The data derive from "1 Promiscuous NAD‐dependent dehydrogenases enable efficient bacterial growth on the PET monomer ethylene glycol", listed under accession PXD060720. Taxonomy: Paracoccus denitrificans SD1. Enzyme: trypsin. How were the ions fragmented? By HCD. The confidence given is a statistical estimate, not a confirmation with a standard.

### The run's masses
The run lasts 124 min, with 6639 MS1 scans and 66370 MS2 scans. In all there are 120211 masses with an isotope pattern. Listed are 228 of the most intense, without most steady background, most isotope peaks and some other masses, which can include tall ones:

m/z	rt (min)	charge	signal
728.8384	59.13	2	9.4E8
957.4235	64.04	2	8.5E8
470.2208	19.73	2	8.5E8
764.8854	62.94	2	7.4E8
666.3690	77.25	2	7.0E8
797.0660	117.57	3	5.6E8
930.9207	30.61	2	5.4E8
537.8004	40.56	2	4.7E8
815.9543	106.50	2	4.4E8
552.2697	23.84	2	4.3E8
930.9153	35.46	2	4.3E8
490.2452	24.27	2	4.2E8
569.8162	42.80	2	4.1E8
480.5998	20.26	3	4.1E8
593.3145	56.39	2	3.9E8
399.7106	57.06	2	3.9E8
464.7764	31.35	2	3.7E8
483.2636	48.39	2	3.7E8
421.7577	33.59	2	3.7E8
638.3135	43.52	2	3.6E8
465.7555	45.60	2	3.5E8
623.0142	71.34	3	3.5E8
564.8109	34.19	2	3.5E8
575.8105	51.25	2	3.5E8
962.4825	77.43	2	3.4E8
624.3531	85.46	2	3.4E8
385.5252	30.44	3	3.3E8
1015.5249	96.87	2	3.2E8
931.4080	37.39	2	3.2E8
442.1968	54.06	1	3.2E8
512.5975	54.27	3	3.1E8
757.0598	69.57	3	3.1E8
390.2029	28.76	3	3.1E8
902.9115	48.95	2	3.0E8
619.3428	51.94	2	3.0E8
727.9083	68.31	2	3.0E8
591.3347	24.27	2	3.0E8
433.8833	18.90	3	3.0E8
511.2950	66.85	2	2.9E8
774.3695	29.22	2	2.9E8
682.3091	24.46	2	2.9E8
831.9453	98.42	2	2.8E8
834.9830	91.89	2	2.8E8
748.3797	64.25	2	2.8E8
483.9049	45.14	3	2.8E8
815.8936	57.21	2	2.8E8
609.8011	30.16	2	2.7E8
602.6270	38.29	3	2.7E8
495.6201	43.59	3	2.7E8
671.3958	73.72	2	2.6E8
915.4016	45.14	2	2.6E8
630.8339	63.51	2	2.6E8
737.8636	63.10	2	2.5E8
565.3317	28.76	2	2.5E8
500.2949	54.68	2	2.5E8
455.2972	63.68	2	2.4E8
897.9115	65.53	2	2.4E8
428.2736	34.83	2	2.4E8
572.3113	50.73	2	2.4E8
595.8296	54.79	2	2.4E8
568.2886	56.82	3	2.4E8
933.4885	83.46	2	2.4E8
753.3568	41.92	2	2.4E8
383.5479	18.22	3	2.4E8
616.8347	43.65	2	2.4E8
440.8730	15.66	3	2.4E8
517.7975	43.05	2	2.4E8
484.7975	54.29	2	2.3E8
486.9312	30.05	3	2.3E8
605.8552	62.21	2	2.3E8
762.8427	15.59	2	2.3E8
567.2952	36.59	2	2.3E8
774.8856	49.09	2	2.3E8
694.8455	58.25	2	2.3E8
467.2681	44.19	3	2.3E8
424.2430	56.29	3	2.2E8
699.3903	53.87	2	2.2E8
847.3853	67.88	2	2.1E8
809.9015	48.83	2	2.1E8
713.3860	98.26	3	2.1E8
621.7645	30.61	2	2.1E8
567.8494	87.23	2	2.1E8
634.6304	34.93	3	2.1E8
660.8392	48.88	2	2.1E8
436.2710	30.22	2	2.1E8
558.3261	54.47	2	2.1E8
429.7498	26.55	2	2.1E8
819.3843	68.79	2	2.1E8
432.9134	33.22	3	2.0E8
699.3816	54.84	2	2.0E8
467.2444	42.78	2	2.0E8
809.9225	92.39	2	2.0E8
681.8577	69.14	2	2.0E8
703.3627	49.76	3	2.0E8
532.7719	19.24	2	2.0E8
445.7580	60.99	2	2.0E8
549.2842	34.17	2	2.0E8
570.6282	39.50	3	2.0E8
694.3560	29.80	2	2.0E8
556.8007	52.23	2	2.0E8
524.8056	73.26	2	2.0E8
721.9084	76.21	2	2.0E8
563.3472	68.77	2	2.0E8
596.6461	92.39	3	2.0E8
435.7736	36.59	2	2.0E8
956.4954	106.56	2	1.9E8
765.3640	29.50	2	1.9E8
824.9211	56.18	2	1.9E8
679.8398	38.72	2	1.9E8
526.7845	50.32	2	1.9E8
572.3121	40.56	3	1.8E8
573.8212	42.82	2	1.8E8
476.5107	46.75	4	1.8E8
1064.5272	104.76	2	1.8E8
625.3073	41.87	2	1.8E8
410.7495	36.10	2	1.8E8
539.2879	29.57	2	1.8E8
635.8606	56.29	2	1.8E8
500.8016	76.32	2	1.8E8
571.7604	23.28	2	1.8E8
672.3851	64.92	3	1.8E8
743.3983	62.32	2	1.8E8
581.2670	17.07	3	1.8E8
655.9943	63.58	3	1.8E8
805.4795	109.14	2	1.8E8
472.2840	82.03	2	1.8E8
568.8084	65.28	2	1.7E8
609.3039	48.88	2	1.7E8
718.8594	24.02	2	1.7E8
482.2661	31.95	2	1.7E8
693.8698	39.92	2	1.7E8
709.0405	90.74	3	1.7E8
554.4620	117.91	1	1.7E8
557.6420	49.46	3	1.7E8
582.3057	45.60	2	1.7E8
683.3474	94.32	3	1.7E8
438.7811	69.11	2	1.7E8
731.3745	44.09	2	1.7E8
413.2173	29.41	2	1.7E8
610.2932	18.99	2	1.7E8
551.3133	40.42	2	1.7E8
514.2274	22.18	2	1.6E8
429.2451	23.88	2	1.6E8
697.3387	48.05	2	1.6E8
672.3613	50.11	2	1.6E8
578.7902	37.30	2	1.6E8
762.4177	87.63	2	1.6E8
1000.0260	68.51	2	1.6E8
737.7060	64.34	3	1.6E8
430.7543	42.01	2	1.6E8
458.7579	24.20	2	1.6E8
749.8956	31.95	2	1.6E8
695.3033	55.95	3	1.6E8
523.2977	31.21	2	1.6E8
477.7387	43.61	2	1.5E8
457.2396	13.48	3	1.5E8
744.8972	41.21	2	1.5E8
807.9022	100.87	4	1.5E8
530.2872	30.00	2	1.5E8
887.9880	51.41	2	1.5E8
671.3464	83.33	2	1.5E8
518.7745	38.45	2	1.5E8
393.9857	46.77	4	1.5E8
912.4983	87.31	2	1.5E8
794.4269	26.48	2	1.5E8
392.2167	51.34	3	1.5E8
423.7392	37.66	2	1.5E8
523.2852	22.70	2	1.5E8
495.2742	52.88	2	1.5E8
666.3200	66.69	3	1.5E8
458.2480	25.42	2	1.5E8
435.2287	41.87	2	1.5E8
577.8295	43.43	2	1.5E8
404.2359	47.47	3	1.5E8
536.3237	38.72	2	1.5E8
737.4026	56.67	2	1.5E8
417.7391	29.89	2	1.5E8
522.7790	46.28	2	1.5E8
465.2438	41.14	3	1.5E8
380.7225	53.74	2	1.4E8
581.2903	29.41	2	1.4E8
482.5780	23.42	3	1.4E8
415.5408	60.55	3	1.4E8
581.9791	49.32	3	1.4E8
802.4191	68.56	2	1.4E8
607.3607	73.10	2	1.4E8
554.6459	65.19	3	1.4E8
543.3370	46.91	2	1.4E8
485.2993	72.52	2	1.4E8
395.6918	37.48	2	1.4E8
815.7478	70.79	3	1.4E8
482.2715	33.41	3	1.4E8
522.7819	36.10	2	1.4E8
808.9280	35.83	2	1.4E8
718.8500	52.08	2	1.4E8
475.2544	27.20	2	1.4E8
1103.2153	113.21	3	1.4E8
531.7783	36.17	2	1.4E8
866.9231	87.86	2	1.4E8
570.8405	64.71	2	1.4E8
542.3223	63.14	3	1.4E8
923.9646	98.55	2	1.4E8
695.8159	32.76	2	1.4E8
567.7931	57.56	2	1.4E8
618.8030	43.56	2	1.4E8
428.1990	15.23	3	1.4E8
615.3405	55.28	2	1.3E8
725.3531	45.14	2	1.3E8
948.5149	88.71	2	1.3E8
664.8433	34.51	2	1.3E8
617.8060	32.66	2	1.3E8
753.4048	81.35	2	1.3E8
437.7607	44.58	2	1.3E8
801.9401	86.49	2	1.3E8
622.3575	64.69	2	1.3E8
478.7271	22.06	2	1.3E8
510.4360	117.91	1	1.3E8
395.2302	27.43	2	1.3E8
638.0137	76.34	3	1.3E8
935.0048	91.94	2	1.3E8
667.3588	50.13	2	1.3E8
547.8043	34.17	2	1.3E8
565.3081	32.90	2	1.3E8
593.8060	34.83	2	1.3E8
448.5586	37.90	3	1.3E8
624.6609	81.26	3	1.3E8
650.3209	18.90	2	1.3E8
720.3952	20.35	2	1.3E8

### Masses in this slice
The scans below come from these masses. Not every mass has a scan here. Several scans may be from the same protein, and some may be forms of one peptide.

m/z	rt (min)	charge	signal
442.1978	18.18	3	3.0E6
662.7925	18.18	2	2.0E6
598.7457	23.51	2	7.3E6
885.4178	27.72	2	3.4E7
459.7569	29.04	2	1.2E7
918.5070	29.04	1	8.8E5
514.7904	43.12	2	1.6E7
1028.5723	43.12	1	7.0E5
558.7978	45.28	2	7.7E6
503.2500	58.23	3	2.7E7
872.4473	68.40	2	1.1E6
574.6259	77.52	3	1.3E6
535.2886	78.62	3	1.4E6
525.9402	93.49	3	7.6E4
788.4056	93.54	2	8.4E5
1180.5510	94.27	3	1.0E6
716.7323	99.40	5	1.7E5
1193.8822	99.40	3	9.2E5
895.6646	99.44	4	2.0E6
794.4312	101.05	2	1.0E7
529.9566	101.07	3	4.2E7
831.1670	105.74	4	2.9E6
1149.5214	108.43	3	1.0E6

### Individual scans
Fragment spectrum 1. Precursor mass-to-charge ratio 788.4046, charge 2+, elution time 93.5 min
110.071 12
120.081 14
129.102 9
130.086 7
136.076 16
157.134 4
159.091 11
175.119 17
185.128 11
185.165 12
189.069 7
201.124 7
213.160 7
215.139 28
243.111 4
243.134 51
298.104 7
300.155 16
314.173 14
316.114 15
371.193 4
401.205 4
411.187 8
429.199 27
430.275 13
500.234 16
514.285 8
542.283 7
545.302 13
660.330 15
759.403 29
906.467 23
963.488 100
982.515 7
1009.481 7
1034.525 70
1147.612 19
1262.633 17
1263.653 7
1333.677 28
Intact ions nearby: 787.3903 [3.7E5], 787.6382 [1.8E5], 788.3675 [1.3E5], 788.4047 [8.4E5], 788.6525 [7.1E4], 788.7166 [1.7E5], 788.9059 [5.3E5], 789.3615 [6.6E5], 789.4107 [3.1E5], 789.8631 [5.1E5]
Marked peaks:
175.119 → y1+
430.275 → y4+
545.302 → y5+
660.330 → y6+
759.403 → y7+
906.467 → y8+
963.488 → y9+
1034.525 → y10+
1147.612 → y11+
1262.633 → y12+
1333.677 → y13+
243.134 → b2+
314.173 → b3+
429.199 → b4+
542.283 → b5+
371.193 → y7-H2O++
411.187 → b4-H2O+
215.139 → a2+
401.205 → a4+
514.285 → a5+
157.134 → internal-LA-CO
185.128 → internal-LA
298.104 → internal-EAD-H2O
300.155 → internal-ADL
316.114 → internal-EAD
120.081 → immonium F
Best hit: IEADLAGFVDDLAAR (prob. 99%)
Source protein: Uncharacterized protein (Pden_4371, A1BA91)

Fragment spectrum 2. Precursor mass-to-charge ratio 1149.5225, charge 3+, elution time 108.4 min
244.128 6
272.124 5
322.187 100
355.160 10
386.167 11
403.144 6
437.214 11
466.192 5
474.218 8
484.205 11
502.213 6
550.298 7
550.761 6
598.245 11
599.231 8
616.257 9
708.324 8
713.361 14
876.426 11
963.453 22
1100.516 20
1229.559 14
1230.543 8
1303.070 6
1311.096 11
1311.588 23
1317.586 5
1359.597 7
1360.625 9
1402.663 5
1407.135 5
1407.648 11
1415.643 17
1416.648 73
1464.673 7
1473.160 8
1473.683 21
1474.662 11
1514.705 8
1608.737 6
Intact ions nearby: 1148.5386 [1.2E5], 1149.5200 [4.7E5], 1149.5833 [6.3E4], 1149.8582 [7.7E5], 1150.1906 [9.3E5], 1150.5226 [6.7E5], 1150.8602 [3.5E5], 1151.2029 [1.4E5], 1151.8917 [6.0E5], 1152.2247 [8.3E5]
Marked peaks: none made
Best hit: unassigned

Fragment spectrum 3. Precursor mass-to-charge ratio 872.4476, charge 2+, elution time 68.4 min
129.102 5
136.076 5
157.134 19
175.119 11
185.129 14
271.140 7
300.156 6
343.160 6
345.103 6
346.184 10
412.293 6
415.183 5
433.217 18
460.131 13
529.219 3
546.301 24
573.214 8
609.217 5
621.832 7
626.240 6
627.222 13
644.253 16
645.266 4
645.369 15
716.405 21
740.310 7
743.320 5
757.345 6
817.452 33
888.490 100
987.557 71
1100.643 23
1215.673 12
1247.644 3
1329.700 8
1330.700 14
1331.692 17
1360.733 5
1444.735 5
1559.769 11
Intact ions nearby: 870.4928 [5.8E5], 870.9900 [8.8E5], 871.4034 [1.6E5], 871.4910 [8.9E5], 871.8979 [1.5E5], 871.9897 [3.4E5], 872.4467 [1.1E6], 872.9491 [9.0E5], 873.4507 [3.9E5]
Marked peaks: none made
Best hit: no reliable match

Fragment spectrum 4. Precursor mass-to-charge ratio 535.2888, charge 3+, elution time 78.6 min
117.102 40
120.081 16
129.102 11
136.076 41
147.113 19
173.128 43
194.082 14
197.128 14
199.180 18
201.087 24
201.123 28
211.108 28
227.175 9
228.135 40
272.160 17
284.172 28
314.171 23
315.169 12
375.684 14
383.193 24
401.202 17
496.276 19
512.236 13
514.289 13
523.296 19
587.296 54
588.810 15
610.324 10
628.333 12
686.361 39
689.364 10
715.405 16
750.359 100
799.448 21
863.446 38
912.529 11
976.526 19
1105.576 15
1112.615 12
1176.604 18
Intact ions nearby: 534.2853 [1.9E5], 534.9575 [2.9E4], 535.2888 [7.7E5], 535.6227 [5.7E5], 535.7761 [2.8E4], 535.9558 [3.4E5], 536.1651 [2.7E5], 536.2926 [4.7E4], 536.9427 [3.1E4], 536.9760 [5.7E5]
Marked peaks:
147.113 → y1+
284.172 → y2+
587.296 → y5+
750.359 → y6+
375.684 → y6++
863.446 → y7+
976.526 → y8+
1105.576 → y9+
1176.604 → y10+
588.810 → y10++
228.135 → b2+
315.169 → b3+
628.333 → b6+
129.102 → y1-H2O+
523.296 → y5-CH4SO+
686.361 → y6-CH4SO+
799.448 → y7-CH4SO+
912.529 → y8-CH4SO+
1112.615 → y10-CH4SO+
211.108 → b2-NH3+
610.324 → b6-H2O+
173.128 → internal-SI-CO
199.180 → internal-LL-CO
201.087 → internal-AE
201.123 → internal-SI
227.175 → internal-LL
272.160 → internal-SIA
314.171 → internal-IAE
401.202 → internal-SIAE
136.076 → immonium Y
Best hit: VQSIAELLYGM[Oxidation]VHK (prob. 99%)
Source protein: ATP synthase subunit a (atpB, A1B619)

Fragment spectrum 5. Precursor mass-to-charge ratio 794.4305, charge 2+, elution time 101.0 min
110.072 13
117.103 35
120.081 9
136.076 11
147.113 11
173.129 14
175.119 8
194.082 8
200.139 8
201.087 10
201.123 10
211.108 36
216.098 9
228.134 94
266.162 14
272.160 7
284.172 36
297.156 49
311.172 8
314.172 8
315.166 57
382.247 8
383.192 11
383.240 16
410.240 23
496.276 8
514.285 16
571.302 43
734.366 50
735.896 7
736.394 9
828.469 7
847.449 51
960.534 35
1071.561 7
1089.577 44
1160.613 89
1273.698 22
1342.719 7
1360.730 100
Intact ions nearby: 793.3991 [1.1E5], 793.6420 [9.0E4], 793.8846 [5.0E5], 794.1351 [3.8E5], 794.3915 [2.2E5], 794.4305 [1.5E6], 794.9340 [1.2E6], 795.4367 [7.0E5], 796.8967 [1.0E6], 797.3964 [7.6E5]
Compared with scan 4, the neutral mass is about 16.00 Da lighter. Shared peaks include scan 4's b2+, b3+, y1+ and y2+. Moved by the same mass: that scan's y5+ to 571.302, y6+ to 734.366, y7+ to 847.449, y8+ to 960.534, y9+ to 1089.577.
Marked peaks:
147.113 → y1+
284.172 → y2+
383.240 → y3+
514.285 → y4+
571.302 → y5+
734.366 → y6+
847.449 → y7+
960.534 → y8+
1089.577 → y9+
1160.613 → y10+
1273.698 → y11+
1360.730 → y12+
228.134 → b2+
315.166 → b3+
266.162 → y2-H2O+
1071.561 → y9-H2O+
1342.719 → y12-H2O+
735.896 → y13-H2O++
211.108 → b2-NH3+
297.156 → b3-H2O+
410.240 → b4-H2O+
200.139 → a2+
173.129 → internal-SI-CO
201.087 → internal-AE
201.123 → internal-SI
216.098 → internal-QS
272.160 → internal-SIA
314.172 → internal-IAE
110.072 → immonium H
136.076 → immonium Y
736.394 → y13-H2O++ 13C
Best hit: VQSIAELLYGMVHK (prob. 99%)
Source protein: ATP synthase subunit a (atpB, A1B619)

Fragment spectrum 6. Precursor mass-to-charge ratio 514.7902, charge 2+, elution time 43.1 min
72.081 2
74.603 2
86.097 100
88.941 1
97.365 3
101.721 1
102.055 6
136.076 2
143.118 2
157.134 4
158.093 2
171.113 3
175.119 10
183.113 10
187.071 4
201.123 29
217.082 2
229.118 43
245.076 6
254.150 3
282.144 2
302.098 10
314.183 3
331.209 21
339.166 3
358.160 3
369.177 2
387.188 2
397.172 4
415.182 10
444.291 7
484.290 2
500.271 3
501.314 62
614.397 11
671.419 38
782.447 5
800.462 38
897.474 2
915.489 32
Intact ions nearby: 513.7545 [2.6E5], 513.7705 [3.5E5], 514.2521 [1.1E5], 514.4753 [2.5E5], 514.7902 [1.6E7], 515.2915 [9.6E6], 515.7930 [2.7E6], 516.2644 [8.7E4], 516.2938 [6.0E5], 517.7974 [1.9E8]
Marked peaks:
175.119 → y1+
331.209 → y3+
444.291 → y4+
501.314 → y5+
614.397 → y6+
671.419 → y7+
800.462 → y8+
915.489 → y9+
229.118 → b2+
358.160 → b3+
415.182 → b4+
158.093 → y1-NH3+
314.183 → y3-NH3+
484.290 → y5-NH3+
782.447 → y8-H2O+
897.474 → y9-H2O+
397.172 → b4-H2O+
201.123 → a2+
387.188 → a4+
143.118 → internal-GI-CO
171.113 → internal-GI
187.071 → internal-EG
217.082 → internal-DE-CO
245.076 → internal-DE
302.098 → internal-DEG
72.081 → immonium V
86.097 → immonium L/I
102.055 → immonium E
Best hit: LDEGIGIGVR (prob. 99%)
Source protein: Amino acid ABC transporter substrate-binding protein, PAAT family (Pden_3705, A1B8C8)

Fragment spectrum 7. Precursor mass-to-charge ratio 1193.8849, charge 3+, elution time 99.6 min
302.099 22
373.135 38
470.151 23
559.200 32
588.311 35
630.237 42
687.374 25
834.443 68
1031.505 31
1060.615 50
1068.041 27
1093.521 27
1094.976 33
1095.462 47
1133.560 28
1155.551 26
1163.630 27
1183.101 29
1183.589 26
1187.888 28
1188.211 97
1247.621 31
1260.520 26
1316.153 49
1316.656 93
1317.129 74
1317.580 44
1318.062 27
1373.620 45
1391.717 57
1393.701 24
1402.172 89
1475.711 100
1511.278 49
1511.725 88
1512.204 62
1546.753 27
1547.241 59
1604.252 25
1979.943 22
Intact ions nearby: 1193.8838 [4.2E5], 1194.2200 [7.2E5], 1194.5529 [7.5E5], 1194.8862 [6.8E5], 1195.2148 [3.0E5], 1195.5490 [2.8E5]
Marked peaks:
588.311 → y5+
687.374 → y6+
834.443 → y7+
1060.615 → y9+
1391.717 → y12+
1068.041 → y18++
1133.560 → y19++
1183.101 → y20++
1247.621 → y21++
1316.153 → y22++
1402.172 → y24++
1475.711 → y25++
1546.753 → y27++
1604.252 → y28++
1093.521 → y29+++
302.099 → b3+
373.135 → b4+
559.200 → b6+
630.237 → b7+
1094.976 → b20++
1260.520 → b23++
470.151 → b5-H2O+
1187.888 → prec-H2O+++
1188.211 → prec-NH3+++
1316.656 → y22++ 13C
1547.241 → y27++ 13C
Best hit: N[Deamidated]GEADAAFGDHEVMRPFVEDSEDLIFVGEQVR (prob. 98%)
Source protein: Amino acid ABC transporter substrate-binding protein, PAAT family (Pden_3705, A1B8C8)

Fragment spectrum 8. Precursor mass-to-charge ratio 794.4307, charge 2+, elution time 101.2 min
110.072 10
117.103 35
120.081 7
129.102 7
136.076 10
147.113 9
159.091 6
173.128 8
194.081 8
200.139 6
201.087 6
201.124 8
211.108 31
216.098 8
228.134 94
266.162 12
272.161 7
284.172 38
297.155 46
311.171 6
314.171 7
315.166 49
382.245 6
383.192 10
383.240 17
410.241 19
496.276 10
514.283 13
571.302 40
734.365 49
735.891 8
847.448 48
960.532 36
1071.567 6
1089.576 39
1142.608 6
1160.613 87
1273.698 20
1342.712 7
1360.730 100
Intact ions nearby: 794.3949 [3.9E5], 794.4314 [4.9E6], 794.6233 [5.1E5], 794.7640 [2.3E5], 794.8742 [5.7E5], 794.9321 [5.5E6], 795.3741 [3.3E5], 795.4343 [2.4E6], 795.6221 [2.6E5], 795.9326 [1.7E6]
The same precursor as scan 5 and at about the same time. The peaks in common include scan 5's y5+, y6+, y7+, y8+, y9+, y10+, y11+ and y12+.
Marked peaks:
147.113 → y1+
284.172 → y2+
383.240 → y3+
514.283 → y4+
571.302 → y5+
734.365 → y6+
847.448 → y7+
960.532 → y8+
1089.576 → y9+
1160.613 → y10+
1273.698 → y11+
1360.730 → y12+
228.134 → b2+
315.166 → b3+
129.102 → y1-H2O+
266.162 → y2-H2O+
1071.567 → y9-H2O+
1142.608 → y10-H2O+
1342.712 → y12-H2O+
735.891 → y13-H2O++
211.108 → b2-NH3+
297.155 → b3-H2O+
410.241 → b4-H2O+
200.139 → a2+
173.128 → internal-SI-CO
201.087 → internal-AE
201.124 → internal-SI
216.098 → internal-QS
272.161 → internal-SIA
314.171 → internal-IAE
110.072 → immonium H
136.076 → immonium Y
Best hit: VQSIAELLYGMVHK (prob. 99%)
Source protein: ATP synthase subunit a (atpB, A1B619)

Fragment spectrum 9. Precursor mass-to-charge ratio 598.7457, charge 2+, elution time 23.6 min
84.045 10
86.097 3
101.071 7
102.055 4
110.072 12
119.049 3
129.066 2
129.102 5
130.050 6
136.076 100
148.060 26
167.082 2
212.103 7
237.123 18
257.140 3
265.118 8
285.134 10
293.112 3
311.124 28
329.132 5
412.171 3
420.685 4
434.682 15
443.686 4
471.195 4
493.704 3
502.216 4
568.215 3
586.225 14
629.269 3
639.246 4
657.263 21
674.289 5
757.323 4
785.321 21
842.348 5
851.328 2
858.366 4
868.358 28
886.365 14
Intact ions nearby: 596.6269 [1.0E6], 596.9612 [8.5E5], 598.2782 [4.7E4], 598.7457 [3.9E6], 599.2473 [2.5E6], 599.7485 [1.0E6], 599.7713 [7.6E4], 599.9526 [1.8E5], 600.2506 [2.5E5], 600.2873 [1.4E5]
Marked peaks:
148.060 → y1+
311.124 → y2+
412.171 → y3+
285.134 → b2+
471.195 → b4+
586.225 → b5+
657.263 → b6+
329.132 → b6++
785.321 → b7+
886.365 → b8+
443.686 → b8++
130.050 → y1-H2O+
293.112 → y2-H2O+
568.215 → b5-H2O+
639.246 → b6-H2O+
868.358 → b8-H2O+
434.682 → b8-H2O++
257.140 → a2+
629.269 → a6+
757.323 → a7+
237.123 → internal-TY-CO
265.118 → internal-TY
84.045 → immonium E-H2O
101.071 → immonium Q
102.055 → immonium E
110.072 → immonium H
136.076 → immonium Y
Best hit: HFGEDAQTYE (prob. 99%)
Source protein: Amino acid ABC transporter substrate-binding protein, PAAT family (Pden_3705, A1B8C8)

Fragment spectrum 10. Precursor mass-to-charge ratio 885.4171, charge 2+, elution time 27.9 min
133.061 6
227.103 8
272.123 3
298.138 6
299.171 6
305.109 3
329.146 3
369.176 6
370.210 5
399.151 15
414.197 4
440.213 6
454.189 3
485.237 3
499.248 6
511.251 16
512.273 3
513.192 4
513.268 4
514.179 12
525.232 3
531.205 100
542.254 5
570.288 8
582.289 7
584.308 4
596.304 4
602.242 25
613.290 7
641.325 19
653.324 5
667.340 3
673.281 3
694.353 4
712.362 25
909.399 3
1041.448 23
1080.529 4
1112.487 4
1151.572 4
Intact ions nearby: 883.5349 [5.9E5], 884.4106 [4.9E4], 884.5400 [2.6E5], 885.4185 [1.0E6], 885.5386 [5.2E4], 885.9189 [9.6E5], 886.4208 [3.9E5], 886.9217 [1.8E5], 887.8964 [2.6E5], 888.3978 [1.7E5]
Marked peaks:
329.146 → b4+
414.197 → b8++
499.248 → y5-H2O+
596.304 → y6-H2O+
Best hit: AAADLNDRVDDPAIQDA (prob. 50%); or anything else (prob. 50%)
Source protein: Arc domain protein DNA binding domain protein (Pden_2281, A1B4C9), if the peptide is right

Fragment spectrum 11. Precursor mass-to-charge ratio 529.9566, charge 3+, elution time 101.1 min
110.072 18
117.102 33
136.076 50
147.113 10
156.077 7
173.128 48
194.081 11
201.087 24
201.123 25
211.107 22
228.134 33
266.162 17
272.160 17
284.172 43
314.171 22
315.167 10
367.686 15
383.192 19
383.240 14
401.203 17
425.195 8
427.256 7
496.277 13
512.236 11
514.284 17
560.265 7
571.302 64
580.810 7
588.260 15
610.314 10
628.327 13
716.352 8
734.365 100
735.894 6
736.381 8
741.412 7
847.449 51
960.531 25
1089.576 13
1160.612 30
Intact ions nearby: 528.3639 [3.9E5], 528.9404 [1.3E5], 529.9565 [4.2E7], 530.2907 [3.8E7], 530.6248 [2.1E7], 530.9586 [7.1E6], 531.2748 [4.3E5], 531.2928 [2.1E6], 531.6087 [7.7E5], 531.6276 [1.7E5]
Same neutral mass as scan 8, in a different charge state and at about the same time. The peaks in common include that scan's y3+, y4+, y5+, y6+, y7+, y8+, y9+ and y10+.
Marked peaks:
147.113 → y1+
284.172 → y2+
383.240 → y3+
514.284 → y4+
571.302 → y5+
734.365 → y6+
367.686 → y6++
847.449 → y7+
960.531 → y8+
1089.576 → y9+
1160.612 → y10+
580.810 → y10++
228.134 → b2+
315.167 → b3+
628.327 → b6+
741.412 → b7+
266.162 → y2-H2O+
735.894 → y13-H2O++
736.381 → y13-NH3++
211.107 → b2-NH3+
610.314 → b6-H2O+
173.128 → internal-SI-CO
201.087 → internal-AE
201.123 → internal-SI
272.160 → internal-SIA
314.171 → internal-IAE
401.203 → internal-SIAE
425.195 → internal-GMVH
427.256 → internal-IAEL
110.072 → immonium H
136.076 → immonium Y
Best hit: VQSIAELLYGMVHK (prob. 99%)
Source protein: ATP synthase subunit a (atpB, A1B619)

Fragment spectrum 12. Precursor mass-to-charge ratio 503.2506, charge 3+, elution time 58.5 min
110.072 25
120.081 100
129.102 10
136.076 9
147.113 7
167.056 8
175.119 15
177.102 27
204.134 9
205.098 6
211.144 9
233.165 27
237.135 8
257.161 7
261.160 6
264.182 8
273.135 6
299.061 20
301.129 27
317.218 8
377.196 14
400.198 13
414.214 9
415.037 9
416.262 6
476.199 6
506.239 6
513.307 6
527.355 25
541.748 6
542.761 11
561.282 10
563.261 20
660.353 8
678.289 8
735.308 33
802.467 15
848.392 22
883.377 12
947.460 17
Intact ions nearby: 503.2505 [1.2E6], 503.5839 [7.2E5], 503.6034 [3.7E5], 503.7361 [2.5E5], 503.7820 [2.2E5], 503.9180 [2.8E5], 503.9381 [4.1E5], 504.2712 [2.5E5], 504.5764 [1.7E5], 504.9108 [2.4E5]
Marked peaks: none made
Best hit: none found

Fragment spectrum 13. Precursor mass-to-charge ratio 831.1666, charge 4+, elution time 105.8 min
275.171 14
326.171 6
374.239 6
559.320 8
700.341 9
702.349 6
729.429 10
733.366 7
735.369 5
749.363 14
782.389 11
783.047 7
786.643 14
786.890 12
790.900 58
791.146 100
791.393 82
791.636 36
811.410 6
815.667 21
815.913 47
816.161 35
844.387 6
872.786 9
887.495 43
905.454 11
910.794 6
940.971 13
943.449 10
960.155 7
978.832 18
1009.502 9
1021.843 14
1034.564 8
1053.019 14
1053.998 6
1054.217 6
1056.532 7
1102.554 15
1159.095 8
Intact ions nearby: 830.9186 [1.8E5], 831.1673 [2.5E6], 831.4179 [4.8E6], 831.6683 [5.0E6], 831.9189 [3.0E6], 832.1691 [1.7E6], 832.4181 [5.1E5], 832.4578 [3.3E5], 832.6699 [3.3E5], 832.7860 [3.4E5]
Marked peaks: none made
Best hit: none found

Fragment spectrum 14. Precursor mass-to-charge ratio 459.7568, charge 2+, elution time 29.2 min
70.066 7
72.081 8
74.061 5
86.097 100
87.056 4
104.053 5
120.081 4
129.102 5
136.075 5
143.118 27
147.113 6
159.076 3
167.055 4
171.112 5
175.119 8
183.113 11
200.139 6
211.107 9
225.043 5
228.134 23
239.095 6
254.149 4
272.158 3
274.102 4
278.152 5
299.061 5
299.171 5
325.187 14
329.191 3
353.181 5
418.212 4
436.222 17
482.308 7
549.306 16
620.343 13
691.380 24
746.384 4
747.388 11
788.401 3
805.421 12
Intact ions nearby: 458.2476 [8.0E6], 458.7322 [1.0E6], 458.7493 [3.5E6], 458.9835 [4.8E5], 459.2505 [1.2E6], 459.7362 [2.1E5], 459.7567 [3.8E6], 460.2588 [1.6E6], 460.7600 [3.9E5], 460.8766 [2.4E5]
Marked peaks:
147.113 → y1+
278.152 → y2+
436.222 → y4+
549.306 → y5+
620.343 → y6+
691.380 → y7+
805.421 → y8+
228.134 → b2+
299.171 → b3+
129.102 → y1-H2O+
418.212 → y4-H2O+
788.401 → y8-NH3+
211.107 → b2-NH3+
353.181 → b4-NH3+
200.139 → a2+
143.118 → internal-IG-CO
159.076 → internal-GT
171.112 → internal-IG
254.149 → internal-IGT-H2O
272.158 → internal-IGT
74.061 → immonium T
86.097 → immonium L/I
87.056 → immonium N
104.053 → immonium M
Best hit: LNAAIGTMK (prob. 99%)
Source protein: Amino acid ABC transporter substrate-binding protein, PAAT family (Pden_3705, A1B8C8)

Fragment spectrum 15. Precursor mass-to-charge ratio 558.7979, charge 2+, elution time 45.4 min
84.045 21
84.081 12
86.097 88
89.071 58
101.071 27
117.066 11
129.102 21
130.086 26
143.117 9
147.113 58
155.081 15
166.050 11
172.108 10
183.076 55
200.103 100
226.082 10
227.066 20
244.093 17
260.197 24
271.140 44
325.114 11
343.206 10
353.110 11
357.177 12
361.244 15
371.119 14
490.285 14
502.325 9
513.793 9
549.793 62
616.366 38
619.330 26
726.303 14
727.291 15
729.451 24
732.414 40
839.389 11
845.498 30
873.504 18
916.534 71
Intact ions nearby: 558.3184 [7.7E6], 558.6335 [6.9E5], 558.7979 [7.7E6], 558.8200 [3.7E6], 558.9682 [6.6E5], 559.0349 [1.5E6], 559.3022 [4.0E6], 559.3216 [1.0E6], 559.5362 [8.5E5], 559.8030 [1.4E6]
Marked peaks:
147.113 → y1+
260.197 → y2+
502.325 → y4+
616.366 → y5+
729.451 → y6+
873.504 → y8+
244.093 → b2+
129.102 → y1-H2O+
130.086 → y1-NH3+
226.082 → b2-H2O+
227.066 → b2-NH3+
371.119 → b4-NH3+
726.303 → b7-H2O+
727.291 → b7-NH3+
839.389 → b8-H2O+
101.071 → a1+
549.793 → prec-H2O++
357.177 → internal-LNE
84.045 → immonium E-H2O
84.081 → immonium K-NH3
86.097 → immonium L/I
Best hit: QDGSLNELIK (prob. 99%)
Source protein: Amino acid ABC transporter substrate-binding protein, PAAT family (Pden_3705, A1B8C8)
Likely co-fragmented peptide: AQALIEETLK (2+, m/z 558.32): b2+ 200.103, b3+ 271.140, y3+ 361.244, y4+ 490.285, y5+ 619.330, y6+ 732.414, y7+ 845.498, y8+ 916.534

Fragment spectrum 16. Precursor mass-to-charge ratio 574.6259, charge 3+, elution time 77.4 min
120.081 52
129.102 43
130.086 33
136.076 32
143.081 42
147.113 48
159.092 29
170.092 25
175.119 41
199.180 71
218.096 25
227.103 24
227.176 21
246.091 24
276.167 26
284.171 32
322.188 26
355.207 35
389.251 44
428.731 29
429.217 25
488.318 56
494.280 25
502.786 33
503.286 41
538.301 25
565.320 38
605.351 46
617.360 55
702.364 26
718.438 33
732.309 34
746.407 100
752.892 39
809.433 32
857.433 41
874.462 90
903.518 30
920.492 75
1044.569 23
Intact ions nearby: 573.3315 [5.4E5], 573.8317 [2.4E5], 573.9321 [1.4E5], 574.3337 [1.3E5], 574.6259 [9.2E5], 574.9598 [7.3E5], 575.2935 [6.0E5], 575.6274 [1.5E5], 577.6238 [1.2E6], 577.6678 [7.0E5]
Marked peaks: none made
Best hit: none found

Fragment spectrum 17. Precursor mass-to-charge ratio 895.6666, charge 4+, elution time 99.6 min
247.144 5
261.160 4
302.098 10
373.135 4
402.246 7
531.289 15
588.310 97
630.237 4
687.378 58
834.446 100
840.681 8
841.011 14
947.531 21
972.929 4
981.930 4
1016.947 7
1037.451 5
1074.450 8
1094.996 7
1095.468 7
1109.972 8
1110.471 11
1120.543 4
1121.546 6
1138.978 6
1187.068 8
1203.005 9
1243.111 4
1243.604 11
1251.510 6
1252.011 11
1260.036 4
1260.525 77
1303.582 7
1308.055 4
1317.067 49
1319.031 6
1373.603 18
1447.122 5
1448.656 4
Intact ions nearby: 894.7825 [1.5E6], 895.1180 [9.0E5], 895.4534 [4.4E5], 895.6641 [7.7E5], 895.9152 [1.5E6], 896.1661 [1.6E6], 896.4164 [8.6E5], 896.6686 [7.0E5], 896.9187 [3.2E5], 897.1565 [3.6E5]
The same neutral mass as scan 7, in a different charge state and at about the same time. Shared peaks include scan 7's b3+, b4+, b7+, b23++, y5+, y6+ and y7+.
Marked peaks:
402.246 → y3+
531.289 → y4+
588.310 → y5+
687.378 → y6+
834.446 → y7+
947.531 → y8+
302.098 → b3+
373.135 → b4+
630.237 → b7+
972.929 → b18++
1037.451 → b19++
1203.005 → b22++
1260.525 → b23++
840.681 → b23+++
1317.067 → b24++
1373.603 → b25++
1447.122 → b26++
1251.510 → b23-H2O++
1252.011 → b23-NH3++
1308.055 → b24-H2O++
247.144 → internal-FV
261.160 → internal-IF
841.011 → b23+++ 13C
Best hit: N[Deamidated]GEADAAFGDHEVMRPFVEDSEDLIFVGEQVR (prob. 85%); or anything else (prob. 15%)
Source protein: Amino acid ABC transporter substrate-binding protein, PAAT family (Pden_3705, A1B8C8)

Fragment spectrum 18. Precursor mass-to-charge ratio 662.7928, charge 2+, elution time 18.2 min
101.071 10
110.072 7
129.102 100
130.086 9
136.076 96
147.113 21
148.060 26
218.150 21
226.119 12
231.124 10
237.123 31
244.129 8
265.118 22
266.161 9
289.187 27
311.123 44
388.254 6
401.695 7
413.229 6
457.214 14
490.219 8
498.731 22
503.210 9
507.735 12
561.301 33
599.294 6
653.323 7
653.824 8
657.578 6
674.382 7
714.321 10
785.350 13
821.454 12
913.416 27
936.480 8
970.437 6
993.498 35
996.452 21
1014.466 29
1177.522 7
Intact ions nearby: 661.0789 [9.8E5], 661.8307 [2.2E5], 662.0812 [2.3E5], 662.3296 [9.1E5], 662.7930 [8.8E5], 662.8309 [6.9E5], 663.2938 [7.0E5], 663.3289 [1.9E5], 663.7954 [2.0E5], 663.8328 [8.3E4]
Relative to scan 9, this peptide measures about 128.09 Da heavier. Recurring here: that scan's y1+ and y2+. Shifted by that mass: that scan's b2+ to 413.229 (b3+ here), b4+ to 599.294 (b5+ here), b5+ to 714.321 (b6+ here), b6+ to 785.350 (b7+ here), b7+ to 913.416 (b8+ here).
Marked peaks:
148.060 → y1+
311.123 → y2+
266.161 → b2+
413.229 → b3+
599.294 → b5+
714.321 → b6+
785.350 → b7+
913.416 → b8+
457.214 → b8++
1014.466 → b9+
507.735 → b9++
1177.522 → b10+
996.452 → b9-H2O+
498.731 → b9-H2O++
237.123 → internal-TY-CO
265.118 → internal-TY
101.071 → immonium Q
110.072 → immonium H
136.076 → immonium Y
Best hit: KHFGEDAQTYE (prob. 99%)
Source protein: Amino acid ABC transporter substrate-binding protein, PAAT family (Pden_3705, A1B8C8)

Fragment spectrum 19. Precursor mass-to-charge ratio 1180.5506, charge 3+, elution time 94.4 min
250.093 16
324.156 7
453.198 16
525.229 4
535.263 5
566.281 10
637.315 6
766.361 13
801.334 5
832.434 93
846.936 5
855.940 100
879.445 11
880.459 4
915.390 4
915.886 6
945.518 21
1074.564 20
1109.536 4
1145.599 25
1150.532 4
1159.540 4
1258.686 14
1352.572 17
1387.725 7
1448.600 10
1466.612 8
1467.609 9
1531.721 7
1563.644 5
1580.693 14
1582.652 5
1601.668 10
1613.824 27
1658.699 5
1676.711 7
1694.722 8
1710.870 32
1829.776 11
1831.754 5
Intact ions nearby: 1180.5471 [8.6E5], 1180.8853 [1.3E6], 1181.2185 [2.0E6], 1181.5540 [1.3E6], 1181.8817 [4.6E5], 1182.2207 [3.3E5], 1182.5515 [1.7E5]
Marked peaks: none made
Best hit: no reliable match

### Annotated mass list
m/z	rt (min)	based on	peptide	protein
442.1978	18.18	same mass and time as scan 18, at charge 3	KHFGEDAQTYE	Amino acid ABC transporter substrate-binding protein, PAAT family (A1B8C8)
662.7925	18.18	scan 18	KHFGEDAQTYE	Amino acid ABC transporter substrate-binding protein, PAAT family (A1B8C8)
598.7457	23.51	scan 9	HFGEDAQTYE	Amino acid ABC transporter substrate-binding protein, PAAT family (A1B8C8)
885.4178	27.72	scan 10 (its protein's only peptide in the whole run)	AAADLNDRVDDPAIQDA (only a guess)	Arc domain protein DNA binding domain protein (A1B4C9), if the peptide is right (rests on one peptide)
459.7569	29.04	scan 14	LNAAIGTMK	Amino acid ABC transporter substrate-binding protein, PAAT family (A1B8C8)
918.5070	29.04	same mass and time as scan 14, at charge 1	LNAAIGTMK	Amino acid ABC transporter substrate-binding protein, PAAT family (A1B8C8)
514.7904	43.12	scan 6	LDEGIGIGVR	Amino acid ABC transporter substrate-binding protein, PAAT family (A1B8C8)
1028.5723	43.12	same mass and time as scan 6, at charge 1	LDEGIGIGVR	Amino acid ABC transporter substrate-binding protein, PAAT family (A1B8C8)
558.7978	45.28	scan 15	QDGSLNELIK	Amino acid ABC transporter substrate-binding protein, PAAT family (A1B8C8)
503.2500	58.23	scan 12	no label	-
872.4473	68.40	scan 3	no label	-
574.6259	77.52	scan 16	no label	-
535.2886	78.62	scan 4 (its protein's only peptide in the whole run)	VQSIAELLYGM[Oxidation]VHK	atpB (rests on one peptide)
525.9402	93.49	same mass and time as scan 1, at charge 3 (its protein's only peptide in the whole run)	IEADLAGFVDDLAAR	Uncharacterized protein (A1BA91) (rests on one peptide)
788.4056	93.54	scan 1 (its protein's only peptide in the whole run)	IEADLAGFVDDLAAR	Uncharacterized protein (A1BA91) (rests on one peptide)
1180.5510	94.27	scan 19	no label	-
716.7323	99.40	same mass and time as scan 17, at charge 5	N[Deamidated]GEADAAFGDHEVMRPFVEDSEDLIFVGEQVR	Amino acid ABC transporter substrate-binding protein, PAAT family (A1B8C8)
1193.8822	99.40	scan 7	N[Deamidated]GEADAAFGDHEVMRPFVEDSEDLIFVGEQVR	Amino acid ABC transporter substrate-binding protein, PAAT family (A1B8C8)
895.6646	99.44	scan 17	N[Deamidated]GEADAAFGDHEVMRPFVEDSEDLIFVGEQVR	Amino acid ABC transporter substrate-binding protein, PAAT family (A1B8C8)
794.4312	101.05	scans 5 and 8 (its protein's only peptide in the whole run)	VQSIAELLYGMVHK	atpB (rests on one peptide)
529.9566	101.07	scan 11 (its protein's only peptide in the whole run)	VQSIAELLYGMVHK	atpB (rests on one peptide)
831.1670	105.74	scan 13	no label	-
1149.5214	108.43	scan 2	no label	-

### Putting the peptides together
- Scans 6, 7, 9, 14, 15, 17 and 18: 6 peptides of Amino acid ABC transporter substrate-binding protein, PAAT family (Pden_3705, A1B8C8). These scans cover residues 160-201 and 211-240 of its 240 residues.